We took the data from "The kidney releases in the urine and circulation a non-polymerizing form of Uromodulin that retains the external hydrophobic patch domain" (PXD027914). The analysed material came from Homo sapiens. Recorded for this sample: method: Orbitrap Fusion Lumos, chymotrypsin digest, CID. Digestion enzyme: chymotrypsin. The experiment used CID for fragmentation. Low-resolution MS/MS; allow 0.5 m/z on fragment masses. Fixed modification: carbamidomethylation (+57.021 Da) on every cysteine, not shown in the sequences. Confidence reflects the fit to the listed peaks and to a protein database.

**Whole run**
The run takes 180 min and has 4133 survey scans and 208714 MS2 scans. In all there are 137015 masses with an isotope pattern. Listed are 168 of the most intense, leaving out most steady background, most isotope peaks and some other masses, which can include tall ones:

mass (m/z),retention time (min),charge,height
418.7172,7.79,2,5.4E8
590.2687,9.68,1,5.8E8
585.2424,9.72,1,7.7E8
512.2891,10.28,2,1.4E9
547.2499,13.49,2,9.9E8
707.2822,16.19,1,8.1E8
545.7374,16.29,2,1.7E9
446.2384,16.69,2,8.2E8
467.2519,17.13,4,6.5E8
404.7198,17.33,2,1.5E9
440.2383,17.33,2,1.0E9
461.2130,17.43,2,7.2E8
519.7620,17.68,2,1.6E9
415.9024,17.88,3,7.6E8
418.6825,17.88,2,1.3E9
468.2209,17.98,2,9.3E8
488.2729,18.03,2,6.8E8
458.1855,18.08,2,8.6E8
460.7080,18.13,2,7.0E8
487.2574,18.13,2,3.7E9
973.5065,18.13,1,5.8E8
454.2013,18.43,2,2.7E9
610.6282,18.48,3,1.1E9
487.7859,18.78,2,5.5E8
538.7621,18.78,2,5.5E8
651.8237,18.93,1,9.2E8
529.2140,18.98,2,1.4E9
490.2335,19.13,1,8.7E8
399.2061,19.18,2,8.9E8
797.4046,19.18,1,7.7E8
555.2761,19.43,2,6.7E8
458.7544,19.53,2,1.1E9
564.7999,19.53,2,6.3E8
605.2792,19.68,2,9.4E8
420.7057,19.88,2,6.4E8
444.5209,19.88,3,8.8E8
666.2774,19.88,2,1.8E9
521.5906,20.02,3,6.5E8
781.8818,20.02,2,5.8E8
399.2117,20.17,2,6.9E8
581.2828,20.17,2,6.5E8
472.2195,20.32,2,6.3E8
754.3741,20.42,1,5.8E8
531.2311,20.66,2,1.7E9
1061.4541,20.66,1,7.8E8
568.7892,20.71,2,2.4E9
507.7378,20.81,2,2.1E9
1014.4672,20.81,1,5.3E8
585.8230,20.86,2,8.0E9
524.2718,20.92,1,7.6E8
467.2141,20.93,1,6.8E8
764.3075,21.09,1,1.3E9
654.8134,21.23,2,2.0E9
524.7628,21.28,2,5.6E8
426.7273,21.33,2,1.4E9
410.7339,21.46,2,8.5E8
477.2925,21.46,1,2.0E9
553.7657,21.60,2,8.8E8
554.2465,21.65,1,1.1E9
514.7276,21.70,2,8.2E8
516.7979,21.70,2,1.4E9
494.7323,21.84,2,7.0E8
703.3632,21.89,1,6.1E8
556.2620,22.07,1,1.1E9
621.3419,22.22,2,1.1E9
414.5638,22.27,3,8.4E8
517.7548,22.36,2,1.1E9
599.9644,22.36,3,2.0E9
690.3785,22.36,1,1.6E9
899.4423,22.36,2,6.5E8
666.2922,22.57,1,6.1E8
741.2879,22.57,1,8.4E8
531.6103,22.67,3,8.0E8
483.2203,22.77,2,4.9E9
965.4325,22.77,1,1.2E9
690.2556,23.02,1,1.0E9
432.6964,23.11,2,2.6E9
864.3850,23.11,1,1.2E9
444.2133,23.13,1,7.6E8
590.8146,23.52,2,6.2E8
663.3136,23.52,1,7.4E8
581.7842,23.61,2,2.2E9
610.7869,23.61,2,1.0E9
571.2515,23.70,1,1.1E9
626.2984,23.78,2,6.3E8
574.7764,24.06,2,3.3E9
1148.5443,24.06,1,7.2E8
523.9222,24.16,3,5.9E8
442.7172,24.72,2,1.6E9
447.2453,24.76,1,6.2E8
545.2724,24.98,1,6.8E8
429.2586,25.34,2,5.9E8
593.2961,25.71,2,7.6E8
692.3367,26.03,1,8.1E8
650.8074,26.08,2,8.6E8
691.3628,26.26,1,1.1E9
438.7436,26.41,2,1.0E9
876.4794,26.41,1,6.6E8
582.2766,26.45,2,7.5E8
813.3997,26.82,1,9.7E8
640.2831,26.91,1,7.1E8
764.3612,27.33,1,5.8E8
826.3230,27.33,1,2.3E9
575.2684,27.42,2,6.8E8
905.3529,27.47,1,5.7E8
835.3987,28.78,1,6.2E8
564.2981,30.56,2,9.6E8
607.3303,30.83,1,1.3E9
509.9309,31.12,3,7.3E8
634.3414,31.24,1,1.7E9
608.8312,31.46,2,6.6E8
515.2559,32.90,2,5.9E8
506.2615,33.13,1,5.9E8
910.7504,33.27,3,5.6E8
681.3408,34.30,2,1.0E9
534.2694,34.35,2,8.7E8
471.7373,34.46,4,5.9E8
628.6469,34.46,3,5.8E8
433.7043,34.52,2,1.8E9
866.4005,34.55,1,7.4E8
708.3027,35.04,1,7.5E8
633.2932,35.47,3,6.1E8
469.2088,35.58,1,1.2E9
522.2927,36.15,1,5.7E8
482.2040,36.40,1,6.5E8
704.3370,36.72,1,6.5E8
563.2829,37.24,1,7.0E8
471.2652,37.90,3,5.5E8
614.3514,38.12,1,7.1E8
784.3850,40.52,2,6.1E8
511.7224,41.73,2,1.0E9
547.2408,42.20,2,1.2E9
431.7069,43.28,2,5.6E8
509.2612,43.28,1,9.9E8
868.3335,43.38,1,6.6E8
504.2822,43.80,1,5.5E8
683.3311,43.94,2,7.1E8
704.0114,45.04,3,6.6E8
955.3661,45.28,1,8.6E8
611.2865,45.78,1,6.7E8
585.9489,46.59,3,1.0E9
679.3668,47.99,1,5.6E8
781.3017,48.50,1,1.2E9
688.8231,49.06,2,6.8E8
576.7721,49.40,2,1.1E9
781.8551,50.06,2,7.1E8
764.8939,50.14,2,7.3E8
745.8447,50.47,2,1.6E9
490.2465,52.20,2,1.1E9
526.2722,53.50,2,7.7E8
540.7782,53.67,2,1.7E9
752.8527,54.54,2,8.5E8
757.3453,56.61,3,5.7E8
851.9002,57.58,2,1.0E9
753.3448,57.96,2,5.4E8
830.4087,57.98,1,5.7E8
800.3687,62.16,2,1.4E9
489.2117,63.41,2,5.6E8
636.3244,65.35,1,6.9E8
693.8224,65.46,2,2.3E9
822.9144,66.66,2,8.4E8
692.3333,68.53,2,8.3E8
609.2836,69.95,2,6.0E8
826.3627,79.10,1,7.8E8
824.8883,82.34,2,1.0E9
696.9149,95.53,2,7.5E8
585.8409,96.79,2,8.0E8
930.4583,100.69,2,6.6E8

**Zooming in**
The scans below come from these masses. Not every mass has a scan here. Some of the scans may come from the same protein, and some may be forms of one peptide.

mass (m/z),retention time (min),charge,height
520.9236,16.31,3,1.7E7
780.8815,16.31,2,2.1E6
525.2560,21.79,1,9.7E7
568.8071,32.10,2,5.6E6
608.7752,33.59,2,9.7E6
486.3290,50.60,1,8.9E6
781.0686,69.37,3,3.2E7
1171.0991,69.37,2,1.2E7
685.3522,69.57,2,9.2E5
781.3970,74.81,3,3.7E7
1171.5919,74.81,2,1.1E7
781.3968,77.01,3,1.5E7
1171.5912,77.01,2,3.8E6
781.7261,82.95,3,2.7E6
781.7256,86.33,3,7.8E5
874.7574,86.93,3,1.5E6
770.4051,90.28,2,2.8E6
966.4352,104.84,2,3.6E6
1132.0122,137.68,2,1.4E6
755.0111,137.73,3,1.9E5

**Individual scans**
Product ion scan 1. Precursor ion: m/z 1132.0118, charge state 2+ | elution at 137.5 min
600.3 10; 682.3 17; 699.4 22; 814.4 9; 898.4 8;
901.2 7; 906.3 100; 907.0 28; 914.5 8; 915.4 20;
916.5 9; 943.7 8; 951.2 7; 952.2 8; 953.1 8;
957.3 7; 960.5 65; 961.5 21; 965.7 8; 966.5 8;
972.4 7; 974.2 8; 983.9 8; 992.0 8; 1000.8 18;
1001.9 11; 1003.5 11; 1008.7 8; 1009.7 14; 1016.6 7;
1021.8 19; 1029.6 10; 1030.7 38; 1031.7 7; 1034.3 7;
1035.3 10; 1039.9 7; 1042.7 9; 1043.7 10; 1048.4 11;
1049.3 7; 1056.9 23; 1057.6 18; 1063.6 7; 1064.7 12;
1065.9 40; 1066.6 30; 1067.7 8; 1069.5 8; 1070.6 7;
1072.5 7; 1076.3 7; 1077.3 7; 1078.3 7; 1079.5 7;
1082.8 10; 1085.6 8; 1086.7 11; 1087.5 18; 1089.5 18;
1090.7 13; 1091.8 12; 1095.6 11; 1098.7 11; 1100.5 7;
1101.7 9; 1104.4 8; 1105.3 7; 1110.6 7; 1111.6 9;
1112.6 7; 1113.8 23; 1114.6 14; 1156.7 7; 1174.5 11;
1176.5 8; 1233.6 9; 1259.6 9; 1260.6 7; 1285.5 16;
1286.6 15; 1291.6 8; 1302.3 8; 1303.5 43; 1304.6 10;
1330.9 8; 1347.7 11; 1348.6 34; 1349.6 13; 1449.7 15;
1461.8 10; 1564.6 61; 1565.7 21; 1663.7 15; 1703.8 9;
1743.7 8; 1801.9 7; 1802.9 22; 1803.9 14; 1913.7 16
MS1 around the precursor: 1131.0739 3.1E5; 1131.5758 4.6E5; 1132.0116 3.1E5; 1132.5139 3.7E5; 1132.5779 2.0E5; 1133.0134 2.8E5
Top candidate: ADNWLVDTGDSEPQSQGLSPF
P(correct): 99%
Competing matches: none
From: Dipeptidase 1 (DPEP1, P16444)
Marked peaks:
600.3  b5
682.3  b6-17
699.4  b6
814.4  b7
898.4  b8-17
915.4  b8
916.5  b8 M+1
960.5  y9
961.5  y9 M+1
972.4  b9
1069.5  b10-18
1072.5  y10-17
1087.5  b10
1089.5  y10
1174.5  b11
1176.5  y11
1285.5  b12-18
1291.6  y12
1303.5  b12
1304.6  b12 M+1
1348.6  y13
1349.6  y13 M+1
1449.7  y14
1564.6  y15
1565.7  y15 M+1
1663.7  y16
1743.7  b16
1913.7  b18

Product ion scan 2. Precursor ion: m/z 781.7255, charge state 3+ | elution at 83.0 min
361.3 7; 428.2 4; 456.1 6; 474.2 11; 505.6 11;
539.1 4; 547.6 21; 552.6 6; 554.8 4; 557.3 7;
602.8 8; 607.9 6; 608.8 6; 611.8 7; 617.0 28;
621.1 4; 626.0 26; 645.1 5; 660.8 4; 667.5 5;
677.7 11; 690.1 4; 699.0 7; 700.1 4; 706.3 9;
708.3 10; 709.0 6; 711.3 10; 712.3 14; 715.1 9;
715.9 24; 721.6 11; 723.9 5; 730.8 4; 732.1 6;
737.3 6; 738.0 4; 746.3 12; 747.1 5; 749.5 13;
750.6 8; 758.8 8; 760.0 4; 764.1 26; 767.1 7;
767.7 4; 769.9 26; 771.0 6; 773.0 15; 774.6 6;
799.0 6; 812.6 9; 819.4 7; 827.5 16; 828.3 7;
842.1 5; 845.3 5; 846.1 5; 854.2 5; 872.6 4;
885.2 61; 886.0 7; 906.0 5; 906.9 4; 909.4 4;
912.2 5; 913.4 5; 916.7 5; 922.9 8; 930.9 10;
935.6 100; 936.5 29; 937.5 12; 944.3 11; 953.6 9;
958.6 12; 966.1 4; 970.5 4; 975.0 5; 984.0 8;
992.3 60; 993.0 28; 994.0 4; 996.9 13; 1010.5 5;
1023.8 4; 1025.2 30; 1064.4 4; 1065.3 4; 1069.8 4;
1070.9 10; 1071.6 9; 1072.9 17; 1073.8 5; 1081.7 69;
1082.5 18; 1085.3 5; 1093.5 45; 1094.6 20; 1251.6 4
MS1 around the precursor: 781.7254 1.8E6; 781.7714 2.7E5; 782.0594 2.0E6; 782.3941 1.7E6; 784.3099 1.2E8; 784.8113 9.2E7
Top candidate: N(+0.98)SGTLTN(+0.98)GVRTFPSVRQSSGLY
P(correct): 95%
Competing matches: none
Marked peaks:
361.3  b4
474.2  b5
547.6  y10^2
617.0  b12-18^2
626.0  b12^2
721.6  b21^3
749.5  y13^2
799.0  y14^2
827.5  y15^2
885.2  y16^2
935.6  y17^2
992.3  y18^2
1025.2  b20^2
1070.9  y20^2
1081.7  b21^2
1093.5  y10
1094.6  y10 M+1

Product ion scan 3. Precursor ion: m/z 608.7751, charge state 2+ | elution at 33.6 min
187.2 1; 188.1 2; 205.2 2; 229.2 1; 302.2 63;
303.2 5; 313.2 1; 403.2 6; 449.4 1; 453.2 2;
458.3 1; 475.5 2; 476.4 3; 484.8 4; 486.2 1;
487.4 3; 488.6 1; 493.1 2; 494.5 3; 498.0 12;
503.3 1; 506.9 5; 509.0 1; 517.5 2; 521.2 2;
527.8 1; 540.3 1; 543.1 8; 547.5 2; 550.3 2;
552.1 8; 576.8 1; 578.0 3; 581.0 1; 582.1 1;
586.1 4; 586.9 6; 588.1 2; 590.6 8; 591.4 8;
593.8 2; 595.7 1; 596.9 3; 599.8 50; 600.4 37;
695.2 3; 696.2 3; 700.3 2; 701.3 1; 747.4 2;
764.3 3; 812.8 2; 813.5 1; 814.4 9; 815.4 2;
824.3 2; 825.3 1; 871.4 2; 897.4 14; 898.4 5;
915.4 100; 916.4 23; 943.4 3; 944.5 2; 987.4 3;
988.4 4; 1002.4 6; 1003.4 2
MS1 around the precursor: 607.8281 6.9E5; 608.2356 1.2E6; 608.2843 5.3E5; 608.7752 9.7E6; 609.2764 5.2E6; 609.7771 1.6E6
Top candidate: TLTHSCNTPW
P(correct): 99%
Competing matches: none
From: Dipeptidase 1 (DPEP1, P16444)
Marked peaks:
188.1  y1-17
205.2  y1
302.2  y2
403.2  y3
453.2  b4
498.0  b9-18^2
599.8  parent-18^2
700.3  b6
701.3  b6 M+1
764.3  y6
814.4  b7
815.4  b7 M+1
897.4  b8-18
915.4  b8
916.4  b8 M+1
1002.4  y8
1003.4  y8 M+1

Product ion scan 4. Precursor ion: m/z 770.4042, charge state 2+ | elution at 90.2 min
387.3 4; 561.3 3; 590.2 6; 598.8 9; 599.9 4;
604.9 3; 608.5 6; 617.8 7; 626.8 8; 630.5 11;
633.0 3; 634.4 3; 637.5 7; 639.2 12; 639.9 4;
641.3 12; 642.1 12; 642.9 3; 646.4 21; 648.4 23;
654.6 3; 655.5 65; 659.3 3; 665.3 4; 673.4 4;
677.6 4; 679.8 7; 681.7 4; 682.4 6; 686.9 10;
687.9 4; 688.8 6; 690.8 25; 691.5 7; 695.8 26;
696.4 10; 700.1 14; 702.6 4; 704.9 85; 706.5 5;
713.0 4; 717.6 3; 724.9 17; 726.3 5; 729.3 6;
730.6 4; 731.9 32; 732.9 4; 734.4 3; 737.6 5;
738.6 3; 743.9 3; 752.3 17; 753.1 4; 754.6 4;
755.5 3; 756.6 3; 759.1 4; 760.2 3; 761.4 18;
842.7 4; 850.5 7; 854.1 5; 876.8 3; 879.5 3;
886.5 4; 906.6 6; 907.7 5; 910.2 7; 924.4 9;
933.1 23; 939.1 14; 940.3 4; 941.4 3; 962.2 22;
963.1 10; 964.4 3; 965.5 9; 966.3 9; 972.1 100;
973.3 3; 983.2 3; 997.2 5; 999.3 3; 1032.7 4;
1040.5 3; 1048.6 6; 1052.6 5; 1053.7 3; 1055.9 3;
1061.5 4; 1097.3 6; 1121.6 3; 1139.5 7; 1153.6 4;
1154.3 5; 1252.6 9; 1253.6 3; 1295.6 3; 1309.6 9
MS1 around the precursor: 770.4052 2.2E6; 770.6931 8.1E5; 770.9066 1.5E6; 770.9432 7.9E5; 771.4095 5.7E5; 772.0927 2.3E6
Top candidate: IGVEGGHSIDSSLGVL
P(correct): 99%
Competing matches: none
From: Dipeptidase 1 (DPEP1, P16444)
Marked peaks:
626.8  b13^2 or y13-18^2
655.5  b14^2
704.9  b15^2 or y15-18^2
761.4  parent-18^2
850.5  b9
965.5  b10
1052.6  b11
1053.7  b11 M+1
1121.6  b12-18
1139.5  b12
1252.6  b13
1253.6  b13 M+1
1309.6  b14

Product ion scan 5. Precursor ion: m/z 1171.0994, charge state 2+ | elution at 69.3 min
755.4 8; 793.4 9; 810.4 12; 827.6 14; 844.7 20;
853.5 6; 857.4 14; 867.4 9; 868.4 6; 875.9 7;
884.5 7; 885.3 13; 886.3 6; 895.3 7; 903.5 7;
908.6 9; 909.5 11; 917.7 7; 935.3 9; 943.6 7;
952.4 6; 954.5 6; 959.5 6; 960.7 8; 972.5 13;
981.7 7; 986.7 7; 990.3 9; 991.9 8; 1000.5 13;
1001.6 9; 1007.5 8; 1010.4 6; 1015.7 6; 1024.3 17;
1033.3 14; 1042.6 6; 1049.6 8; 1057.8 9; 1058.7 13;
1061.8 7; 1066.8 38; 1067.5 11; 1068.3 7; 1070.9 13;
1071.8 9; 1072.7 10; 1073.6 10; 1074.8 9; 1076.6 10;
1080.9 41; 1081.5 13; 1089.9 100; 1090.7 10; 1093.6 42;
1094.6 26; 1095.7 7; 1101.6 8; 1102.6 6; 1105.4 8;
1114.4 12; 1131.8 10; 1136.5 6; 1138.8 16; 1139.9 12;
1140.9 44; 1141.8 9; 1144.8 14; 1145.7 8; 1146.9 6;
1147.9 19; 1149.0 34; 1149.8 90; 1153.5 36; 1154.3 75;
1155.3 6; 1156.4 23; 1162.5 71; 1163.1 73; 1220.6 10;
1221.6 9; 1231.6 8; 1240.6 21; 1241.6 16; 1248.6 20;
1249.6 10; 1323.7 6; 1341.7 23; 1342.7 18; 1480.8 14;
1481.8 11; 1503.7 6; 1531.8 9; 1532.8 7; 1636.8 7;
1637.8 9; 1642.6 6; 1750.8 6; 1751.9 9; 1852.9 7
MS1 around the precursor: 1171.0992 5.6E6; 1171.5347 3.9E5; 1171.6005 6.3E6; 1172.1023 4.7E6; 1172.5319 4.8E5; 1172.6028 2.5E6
Against scan 2, the neutral mass is about 1.97 Da lighter. Shared peaks include scan 2's y10, y15^2, y17^2 and y20^2.
Top candidate: NSGTLTNGVRTFPSVRQSSGLY
P(correct): 99%
Competing matches: none
Marked peaks:
793.4  y7-17
810.4  y7
827.6  y15^2
884.5  y16^2
908.6  b17^2
909.5  y8
935.3  y17^2
972.5  a10
1000.5  b10
1001.6  b10 M+1
1070.9  y20^2
1076.6  y10-17
1080.9  b21^2
1093.6  y10
1094.6  y10 M+1
1101.6  b11
1102.6  b11 M+1
1114.4  y21^2
1162.5  parent-18^2
1231.6  b12-17
1240.6  y11
1241.6  y11 M+1
1248.6  b12
1249.6  b12 M+1
1323.7  y12-18
1341.7  y12
1342.7  y12 M+1
1480.8  y13-17
1481.8  y13-17 M+1
1531.8  b15
1532.8  b15 M+1
1636.8  y15-17
1637.8  y15-17 M+1
1750.8  y16-17

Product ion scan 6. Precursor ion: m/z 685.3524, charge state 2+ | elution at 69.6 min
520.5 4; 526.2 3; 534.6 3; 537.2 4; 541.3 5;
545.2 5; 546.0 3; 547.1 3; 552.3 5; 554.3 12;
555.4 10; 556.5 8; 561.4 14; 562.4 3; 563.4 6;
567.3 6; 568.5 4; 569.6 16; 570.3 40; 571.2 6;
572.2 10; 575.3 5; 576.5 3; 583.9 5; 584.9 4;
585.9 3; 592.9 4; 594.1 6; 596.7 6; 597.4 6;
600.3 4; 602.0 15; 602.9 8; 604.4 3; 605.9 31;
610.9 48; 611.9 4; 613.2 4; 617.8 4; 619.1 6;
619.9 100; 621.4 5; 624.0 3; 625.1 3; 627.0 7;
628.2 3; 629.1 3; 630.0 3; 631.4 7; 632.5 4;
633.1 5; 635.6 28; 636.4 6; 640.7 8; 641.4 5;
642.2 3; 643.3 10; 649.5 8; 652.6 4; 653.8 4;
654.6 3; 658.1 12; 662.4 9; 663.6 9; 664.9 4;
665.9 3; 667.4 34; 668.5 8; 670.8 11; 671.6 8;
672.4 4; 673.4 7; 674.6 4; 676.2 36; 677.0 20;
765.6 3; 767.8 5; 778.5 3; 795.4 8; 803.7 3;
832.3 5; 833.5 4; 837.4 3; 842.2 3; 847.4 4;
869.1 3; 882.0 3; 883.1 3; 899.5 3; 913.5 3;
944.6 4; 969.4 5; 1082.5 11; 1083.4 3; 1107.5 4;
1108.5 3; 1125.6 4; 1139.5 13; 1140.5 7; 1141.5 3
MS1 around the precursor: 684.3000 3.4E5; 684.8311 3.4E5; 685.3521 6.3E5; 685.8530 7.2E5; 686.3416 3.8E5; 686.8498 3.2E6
Against scan 4, the neutral mass is about 170.10 Da lighter. Moved by the same mass, divided by the ion's charge: scan 4's b10 to 795.4 (b8 here), b12 to 969.4 (b10 here), b13 to 1082.5 (b11 here), b14 to 1139.5 (b12 here), b14^2 to 570.3 (b12^2 here).
Top candidate: VEGGHSIDSSLGVL
P(correct): 99%
Competing matches: none
From: Dipeptidase 1 (DPEP1, P16444)
Marked peaks:
567.3  b6
570.3  b12^2
575.3  y6
619.9  b13^2
662.4  b7-18
676.2  parent-18^2
795.4  b8
969.4  b10
1082.5  b11
1083.4  b11 M+1
1139.5  b12
1140.5  b12 M+1

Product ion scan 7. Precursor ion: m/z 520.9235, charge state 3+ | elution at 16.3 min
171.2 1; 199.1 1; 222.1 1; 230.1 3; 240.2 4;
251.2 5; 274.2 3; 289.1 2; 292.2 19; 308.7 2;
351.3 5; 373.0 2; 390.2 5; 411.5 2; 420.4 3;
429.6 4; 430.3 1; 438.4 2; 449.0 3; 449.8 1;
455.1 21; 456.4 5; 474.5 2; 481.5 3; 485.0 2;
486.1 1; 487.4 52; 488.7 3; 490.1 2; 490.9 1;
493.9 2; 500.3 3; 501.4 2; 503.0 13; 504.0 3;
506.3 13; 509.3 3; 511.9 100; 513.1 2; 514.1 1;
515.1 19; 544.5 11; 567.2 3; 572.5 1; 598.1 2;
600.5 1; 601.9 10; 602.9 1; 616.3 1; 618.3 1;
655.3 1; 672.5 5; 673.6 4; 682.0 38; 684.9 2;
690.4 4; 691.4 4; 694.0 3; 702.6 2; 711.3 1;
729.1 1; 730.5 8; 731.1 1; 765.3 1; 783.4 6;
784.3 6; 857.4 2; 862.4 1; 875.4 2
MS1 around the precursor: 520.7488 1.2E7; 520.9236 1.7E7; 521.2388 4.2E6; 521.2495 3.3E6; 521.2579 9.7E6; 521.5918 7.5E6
Top candidate: TPCDTQNKDAVRR
P(correct): 99%
Competing matches: none
From: Dipeptidase 1 (DPEP1, P16444)
Marked peaks:
373.0  y6^2
455.1  y11^3
487.4  y12^3
493.9  y8^2
515.1  parent-18^3
544.5  y9^2
601.9  y10^2
682.0  y11^2
694.0  b12^2
730.5  y12^2

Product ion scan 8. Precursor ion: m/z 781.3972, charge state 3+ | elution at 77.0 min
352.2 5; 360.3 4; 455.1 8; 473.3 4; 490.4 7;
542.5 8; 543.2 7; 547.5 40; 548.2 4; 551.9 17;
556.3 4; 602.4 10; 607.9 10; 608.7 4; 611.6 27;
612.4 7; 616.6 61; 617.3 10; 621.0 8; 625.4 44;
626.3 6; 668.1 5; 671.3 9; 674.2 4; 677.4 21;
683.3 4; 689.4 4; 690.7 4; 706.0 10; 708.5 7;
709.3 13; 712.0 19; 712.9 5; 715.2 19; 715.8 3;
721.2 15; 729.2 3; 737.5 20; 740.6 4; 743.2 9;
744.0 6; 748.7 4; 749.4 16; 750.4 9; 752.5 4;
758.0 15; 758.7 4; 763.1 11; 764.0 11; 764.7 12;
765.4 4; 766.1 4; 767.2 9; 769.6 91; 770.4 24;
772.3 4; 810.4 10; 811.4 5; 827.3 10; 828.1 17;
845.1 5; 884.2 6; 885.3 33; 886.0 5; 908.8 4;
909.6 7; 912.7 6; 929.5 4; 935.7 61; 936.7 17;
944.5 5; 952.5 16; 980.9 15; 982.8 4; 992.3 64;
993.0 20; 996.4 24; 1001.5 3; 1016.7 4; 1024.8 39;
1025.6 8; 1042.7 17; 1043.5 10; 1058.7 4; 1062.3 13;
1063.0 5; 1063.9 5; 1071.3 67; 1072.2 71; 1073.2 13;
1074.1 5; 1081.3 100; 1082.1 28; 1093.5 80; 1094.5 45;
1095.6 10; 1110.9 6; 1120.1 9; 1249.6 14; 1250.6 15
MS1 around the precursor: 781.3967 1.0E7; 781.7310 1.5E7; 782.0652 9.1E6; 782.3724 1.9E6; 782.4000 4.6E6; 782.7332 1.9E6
Against scan 2, the neutral mass is about 0.98 Da lighter. Shared peaks include that scan's b21^3, y10, y10^2, y13^2, y16^2, y17^2, y18^2 and y20^2.
Top candidate: NSGTLTN(+0.98)GVRTFPSVRQSSGLY
P(correct): 95%
Competing matches: none
Marked peaks:
352.2  y3
360.3  b4
473.3  b5
547.5  y10^2
551.9  b11^2
556.3  b6-18
616.6  b12-18^2
621.0  y11^2
625.4  b12^2
671.3  y12^2 or b7-18
689.4  b7
721.2  b21^3
749.4  y13^2
758.0  b15-18^2
767.2  b15^2
810.4  y7
811.4  y7 M+1
827.3  y15^2 or b9-18
885.3  y16^2
935.7  y17^2
952.5  b18^2
992.3  y18^2
996.4  y9 or b19^2
1001.5  b10
1024.8  b20^2
1042.7  y19^2
1071.3  y20^2
1072.2  b21-18^2
1081.3  b21^2
1093.5  y10
1094.5  y10 M+1
1249.6  b12

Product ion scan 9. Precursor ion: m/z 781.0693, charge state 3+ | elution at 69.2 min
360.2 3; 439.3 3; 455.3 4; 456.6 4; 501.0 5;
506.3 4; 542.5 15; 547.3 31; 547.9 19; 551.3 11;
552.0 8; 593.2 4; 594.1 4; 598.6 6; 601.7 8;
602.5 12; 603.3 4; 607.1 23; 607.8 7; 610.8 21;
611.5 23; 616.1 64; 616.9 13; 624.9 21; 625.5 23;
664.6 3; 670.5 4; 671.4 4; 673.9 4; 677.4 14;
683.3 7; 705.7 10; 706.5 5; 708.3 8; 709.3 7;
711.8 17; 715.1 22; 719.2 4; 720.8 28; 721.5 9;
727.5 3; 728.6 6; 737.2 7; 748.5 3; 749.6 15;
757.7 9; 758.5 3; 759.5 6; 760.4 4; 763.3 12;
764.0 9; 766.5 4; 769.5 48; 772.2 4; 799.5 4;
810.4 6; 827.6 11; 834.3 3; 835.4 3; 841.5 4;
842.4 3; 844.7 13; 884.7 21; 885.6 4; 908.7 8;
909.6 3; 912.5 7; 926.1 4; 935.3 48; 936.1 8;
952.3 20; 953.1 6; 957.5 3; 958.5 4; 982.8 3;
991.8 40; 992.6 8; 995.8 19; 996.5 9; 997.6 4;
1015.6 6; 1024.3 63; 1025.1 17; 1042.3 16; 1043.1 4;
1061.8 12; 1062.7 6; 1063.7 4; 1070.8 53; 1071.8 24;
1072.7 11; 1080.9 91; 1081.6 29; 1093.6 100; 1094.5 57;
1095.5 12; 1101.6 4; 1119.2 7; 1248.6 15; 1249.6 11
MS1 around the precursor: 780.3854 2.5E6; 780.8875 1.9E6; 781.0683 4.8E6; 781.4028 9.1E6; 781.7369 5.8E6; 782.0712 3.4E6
The same neutral mass as scan 5, at another charge and at about the same time. The peaks in common include that scan's b17^2, b21^2, y7, y10, y15^2, y16^2, y17^2 and y20^2.
Top candidate: NSGTLTNGVRTFPSVRQSSGLY
P(correct): 99%
Competing matches: none
Marked peaks:
360.2  b4
439.3  y4
542.5  b11-18^2
547.3  y10^2
551.3  b11^2
616.1  b12-18^2
624.9  b12^2
749.6  y13^2
766.5  b15^2
810.4  y7
827.6  y15^2
844.7  b16^2
884.7  y16^2
908.7  b17^2
935.3  y17^2
952.3  b18^2
991.8  y18^2
995.8  b19^2
1024.3  b20^2
1042.3  y19^2
1070.8  y20^2
1080.9  b21^2
1093.6  y10
1094.5  y10 M+1
1101.6  b11
1248.6  b12
1249.6  b12 M+1

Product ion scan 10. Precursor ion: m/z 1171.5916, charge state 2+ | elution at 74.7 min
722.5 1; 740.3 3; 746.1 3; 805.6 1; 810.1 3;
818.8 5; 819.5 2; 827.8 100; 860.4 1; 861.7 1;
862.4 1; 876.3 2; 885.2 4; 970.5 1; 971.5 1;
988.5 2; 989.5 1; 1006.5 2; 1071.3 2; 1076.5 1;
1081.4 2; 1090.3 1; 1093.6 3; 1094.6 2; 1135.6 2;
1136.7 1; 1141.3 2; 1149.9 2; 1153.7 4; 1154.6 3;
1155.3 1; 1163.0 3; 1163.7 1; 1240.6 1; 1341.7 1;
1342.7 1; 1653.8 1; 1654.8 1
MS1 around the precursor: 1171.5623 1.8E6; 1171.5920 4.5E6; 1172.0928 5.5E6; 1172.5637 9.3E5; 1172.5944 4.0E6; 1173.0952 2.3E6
Against scan 9, this peptide measures about 0.98 Da heavier. Recurring here: scan 9's y7, y10 and y15^2.
Top candidate: NSGTLTN(+0.98)GVRTFPSVRQSSGLY
P(correct): 90%
Competing matches: none
Marked peaks:
740.3  y13-18^2
746.1  b8
810.1  y7
827.8  y15^2
1093.6  y10
1094.6  y10 M+1

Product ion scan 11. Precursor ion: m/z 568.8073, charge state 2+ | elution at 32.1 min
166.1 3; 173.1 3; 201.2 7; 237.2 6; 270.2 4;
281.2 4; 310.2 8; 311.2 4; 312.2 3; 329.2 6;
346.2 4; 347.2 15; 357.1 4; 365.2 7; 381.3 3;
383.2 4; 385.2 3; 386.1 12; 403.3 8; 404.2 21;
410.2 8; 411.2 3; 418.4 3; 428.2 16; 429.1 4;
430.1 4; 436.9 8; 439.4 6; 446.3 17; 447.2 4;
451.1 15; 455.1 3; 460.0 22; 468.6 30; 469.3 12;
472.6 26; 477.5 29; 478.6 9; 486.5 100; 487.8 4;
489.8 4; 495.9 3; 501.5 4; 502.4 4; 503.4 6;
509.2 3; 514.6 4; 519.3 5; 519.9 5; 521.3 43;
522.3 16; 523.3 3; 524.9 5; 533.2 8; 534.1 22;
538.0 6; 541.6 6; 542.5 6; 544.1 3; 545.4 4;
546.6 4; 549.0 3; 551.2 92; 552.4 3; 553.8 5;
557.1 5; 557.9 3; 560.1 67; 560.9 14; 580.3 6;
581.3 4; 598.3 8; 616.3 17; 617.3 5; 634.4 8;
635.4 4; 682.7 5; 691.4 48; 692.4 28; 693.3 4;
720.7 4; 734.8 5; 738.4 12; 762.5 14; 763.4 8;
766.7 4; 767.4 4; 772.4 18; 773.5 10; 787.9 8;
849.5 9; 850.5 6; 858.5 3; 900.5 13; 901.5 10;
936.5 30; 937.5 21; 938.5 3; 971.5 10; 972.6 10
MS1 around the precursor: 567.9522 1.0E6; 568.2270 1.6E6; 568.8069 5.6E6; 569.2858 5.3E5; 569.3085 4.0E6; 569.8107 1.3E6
Top candidate: VTSSAGIRQAF
P(correct): 99%
Competing matches: none
From: Dipeptidase 1 (DPEP1, P16444)
Marked peaks:
166.1  y1
173.1  a2
201.2  b2
237.2  y2
270.2  b3-18
347.2  a4 or y3-18
357.1  b4-18
365.2  y3
428.2  b5-18
429.1  b5-18 M+1
446.3  b5
447.2  b5 M+1
486.5  b10^2
521.3  y4
522.3  y4 M+1
560.1  parent-18^2
598.3  b7-18
616.3  b7
634.4  y5
635.4  y5 M+1
691.4  y6
692.4  y6 M+1
762.5  y7
763.4  y7 M+1
772.4  b8
773.5  b8 M+1
849.5  y8
850.5  y8 M+1
900.5  b9
936.5  y9
937.5  y9 M+1
971.5  b10

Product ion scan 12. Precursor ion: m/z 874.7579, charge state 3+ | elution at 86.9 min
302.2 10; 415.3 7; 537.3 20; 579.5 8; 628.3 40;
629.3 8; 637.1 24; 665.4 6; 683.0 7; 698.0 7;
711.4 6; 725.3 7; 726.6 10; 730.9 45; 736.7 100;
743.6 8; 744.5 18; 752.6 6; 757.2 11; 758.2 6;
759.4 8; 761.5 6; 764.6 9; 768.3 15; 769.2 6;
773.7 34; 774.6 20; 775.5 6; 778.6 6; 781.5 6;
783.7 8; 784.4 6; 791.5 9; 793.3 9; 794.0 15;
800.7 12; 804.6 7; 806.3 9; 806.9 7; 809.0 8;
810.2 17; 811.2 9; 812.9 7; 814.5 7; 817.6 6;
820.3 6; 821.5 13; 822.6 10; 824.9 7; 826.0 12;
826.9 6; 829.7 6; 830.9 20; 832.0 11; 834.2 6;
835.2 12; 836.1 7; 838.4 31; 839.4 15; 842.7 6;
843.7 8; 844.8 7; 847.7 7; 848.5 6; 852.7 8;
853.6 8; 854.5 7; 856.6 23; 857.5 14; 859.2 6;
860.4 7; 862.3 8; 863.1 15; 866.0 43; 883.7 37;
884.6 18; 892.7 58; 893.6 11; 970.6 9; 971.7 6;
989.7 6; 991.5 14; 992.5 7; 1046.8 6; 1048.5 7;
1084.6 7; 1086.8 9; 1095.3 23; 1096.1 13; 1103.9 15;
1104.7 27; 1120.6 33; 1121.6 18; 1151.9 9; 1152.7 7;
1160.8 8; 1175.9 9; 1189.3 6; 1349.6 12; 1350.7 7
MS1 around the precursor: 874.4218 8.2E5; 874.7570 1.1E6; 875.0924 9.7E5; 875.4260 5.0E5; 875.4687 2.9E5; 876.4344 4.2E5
Top candidate: RDEAERIMRDSPVIDGHNDLPW isolated at M+1
P(correct): 99%
Competing matches: none
From: Dipeptidase 1 (DPEP1, P16444)
Marked peaks:
302.2  y2
415.3  y3
579.5  b9^2
637.1  b10^2
736.7  b19^3
757.2  b6
758.2  b6 M+1
781.5  y6
820.3  y7-18
826.0  b14-18^2
835.2  b14^2
838.4  y7
839.4  y7 M+1
883.7  b15-18^2
892.7  b15^2
989.7  b17^2
1048.5  y9-18
1103.9  b19^2
1160.8  b20^2
1175.9  y20^2
1349.6  y12
1350.7  y12 M+1

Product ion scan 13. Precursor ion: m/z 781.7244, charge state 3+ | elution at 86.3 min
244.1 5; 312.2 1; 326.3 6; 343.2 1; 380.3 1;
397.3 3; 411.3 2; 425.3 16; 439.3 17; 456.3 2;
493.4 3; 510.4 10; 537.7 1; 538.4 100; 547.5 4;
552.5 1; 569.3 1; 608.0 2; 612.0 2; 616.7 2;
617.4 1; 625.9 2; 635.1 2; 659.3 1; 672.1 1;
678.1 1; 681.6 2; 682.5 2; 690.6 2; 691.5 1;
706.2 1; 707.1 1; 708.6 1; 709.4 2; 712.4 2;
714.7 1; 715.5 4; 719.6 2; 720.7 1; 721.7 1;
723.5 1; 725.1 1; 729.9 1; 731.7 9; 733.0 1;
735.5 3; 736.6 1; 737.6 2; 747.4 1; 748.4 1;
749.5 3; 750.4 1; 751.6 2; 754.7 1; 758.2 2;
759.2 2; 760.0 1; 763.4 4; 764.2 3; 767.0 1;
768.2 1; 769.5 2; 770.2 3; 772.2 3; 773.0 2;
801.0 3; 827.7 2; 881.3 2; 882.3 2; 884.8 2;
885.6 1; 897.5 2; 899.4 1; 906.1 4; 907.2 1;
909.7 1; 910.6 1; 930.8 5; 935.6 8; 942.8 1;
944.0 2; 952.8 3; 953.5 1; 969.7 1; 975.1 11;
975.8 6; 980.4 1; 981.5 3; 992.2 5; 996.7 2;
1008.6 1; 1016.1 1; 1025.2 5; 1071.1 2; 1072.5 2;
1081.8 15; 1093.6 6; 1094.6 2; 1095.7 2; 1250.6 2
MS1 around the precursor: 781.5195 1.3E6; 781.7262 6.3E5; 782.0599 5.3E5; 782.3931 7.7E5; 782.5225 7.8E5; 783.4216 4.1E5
Same precursor as scan 2, but 3 min later. Recurring here: that scan's b20^2, b21^2, y10, y13^2, y15^2, y17^2, y18^2 and y20^2.
Top candidate: N(+0.98)SGTLTN(+0.98)GVRTFPSVRQSSGLY
P(correct): 95%
Competing matches: none
Marked peaks:
439.3  y4
625.9  b12^2
749.5  y13^2
827.7  y15^2
935.6  y17^2
992.2  y18^2
1025.2  b20^2
1071.1  y20^2
1081.8  b21^2
1093.6  y10
1094.6  y10 M+1

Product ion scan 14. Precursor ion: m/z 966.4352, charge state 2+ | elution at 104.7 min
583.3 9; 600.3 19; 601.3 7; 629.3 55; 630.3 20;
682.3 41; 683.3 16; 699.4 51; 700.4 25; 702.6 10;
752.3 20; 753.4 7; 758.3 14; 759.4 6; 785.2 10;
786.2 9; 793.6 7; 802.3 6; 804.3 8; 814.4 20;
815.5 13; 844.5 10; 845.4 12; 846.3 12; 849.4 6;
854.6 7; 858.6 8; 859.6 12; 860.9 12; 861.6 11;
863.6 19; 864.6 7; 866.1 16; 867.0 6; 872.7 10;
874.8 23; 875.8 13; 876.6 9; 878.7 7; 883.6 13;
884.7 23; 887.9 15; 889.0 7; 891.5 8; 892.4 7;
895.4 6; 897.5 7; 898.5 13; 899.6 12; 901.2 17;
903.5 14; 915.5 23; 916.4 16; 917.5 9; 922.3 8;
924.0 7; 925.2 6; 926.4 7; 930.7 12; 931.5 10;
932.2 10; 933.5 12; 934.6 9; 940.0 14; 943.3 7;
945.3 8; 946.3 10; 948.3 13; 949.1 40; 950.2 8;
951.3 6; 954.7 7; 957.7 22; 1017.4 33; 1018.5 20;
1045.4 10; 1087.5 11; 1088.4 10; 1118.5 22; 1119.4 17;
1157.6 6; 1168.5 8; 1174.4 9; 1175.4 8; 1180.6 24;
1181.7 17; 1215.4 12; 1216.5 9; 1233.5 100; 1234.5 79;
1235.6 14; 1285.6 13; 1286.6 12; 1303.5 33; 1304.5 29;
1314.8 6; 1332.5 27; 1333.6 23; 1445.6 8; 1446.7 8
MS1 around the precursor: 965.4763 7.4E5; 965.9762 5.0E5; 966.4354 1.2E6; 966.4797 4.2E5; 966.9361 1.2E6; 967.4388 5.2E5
Compared with scan 1, the neutral mass is about 331.15 Da lighter. The peaks in common include scan 1's b5, b6, b7, b8, b10, b11 and b12. Shifted by that mass: scan 1's y9 to 629.3 (y6 here), y10 to 758.3 (y7 here), y11 to 845.4 (y8 here), y13 to 1017.4 (y10 here), y14 to 1118.5 (y11 here).
Top candidate: ADNWLVDTGDSEPQSQGL
P(correct): 90%
Competing matches: none
From: Dipeptidase 1 (DPEP1, P16444)
Marked peaks:
583.3  b5-17
600.3  b5
601.3  b5 M+1
629.3  y6
630.3  y6 M+1
682.3  b6-17
683.3  b6-17 M+1
699.4  b6
700.4  b6 M+1
758.3  y7
759.4  y7 M+1
814.4  b7
815.5  b7 M+1
845.4  y8
897.5  b8-18
915.5  b8
916.4  b8 M+1
943.3  y9-17
957.7  parent-18^2
1017.4  y10
1018.5  y10 M+1
1087.5  b10
1118.5  y11
1119.4  y11 M+1
1174.4  b11
1175.4  b11 M+1
1233.5  y12
1234.5  y12 M+1
1285.6  b12-18
1303.5  b12
1304.5  b12 M+1
1332.5  y13
1333.6  y13 M+1
1445.6  y14
1446.7  y14 M+1

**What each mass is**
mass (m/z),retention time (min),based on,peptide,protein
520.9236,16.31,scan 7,TPCDTQNKDAVRR,DPEP1
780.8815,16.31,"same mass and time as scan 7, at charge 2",TPCDTQNKDAVRR,DPEP1
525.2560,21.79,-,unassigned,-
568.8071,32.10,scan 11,VTSSAGIRQAF,DPEP1
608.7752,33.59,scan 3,TLTHSCNTPW,DPEP1
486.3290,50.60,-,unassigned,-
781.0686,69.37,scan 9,NSGTLTNGVRTFPSVRQSSGLY,-
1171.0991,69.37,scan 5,NSGTLTNGVRTFPSVRQSSGLY,-
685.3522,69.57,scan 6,VEGGHSIDSSLGVL,DPEP1
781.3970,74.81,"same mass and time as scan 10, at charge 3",NSGTLTN(+0.98)GVRTFPSVRQSSGLY,-
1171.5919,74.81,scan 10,NSGTLTN(+0.98)GVRTFPSVRQSSGLY,-
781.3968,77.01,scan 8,NSGTLTN(+0.98)GVRTFPSVRQSSGLY,-
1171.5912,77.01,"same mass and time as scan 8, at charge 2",NSGTLTN(+0.98)GVRTFPSVRQSSGLY,-
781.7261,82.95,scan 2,N(+0.98)SGTLTN(+0.98)GVRTFPSVRQSSGLY,-
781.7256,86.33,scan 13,N(+0.98)SGTLTN(+0.98)GVRTFPSVRQSSGLY,-
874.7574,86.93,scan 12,RDEAERIMRDSPVIDGHNDLPW isolated at M+1,DPEP1
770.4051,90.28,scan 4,IGVEGGHSIDSSLGVL,DPEP1
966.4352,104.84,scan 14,ADNWLVDTGDSEPQSQGL,DPEP1
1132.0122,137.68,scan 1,ADNWLVDTGDSEPQSQGLSPF,DPEP1
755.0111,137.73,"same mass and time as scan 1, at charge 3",ADNWLVDTGDSEPQSQGLSPF,DPEP1

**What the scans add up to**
- Scans 1, 3, 4, 6, 7, 11, 12 and 14: 8 peptides of Dipeptidase 1 (DPEP1, P16444). These scans cover residues 20-41, 85-97, 119-129, 138-153 and 165-195 of its 411 residues.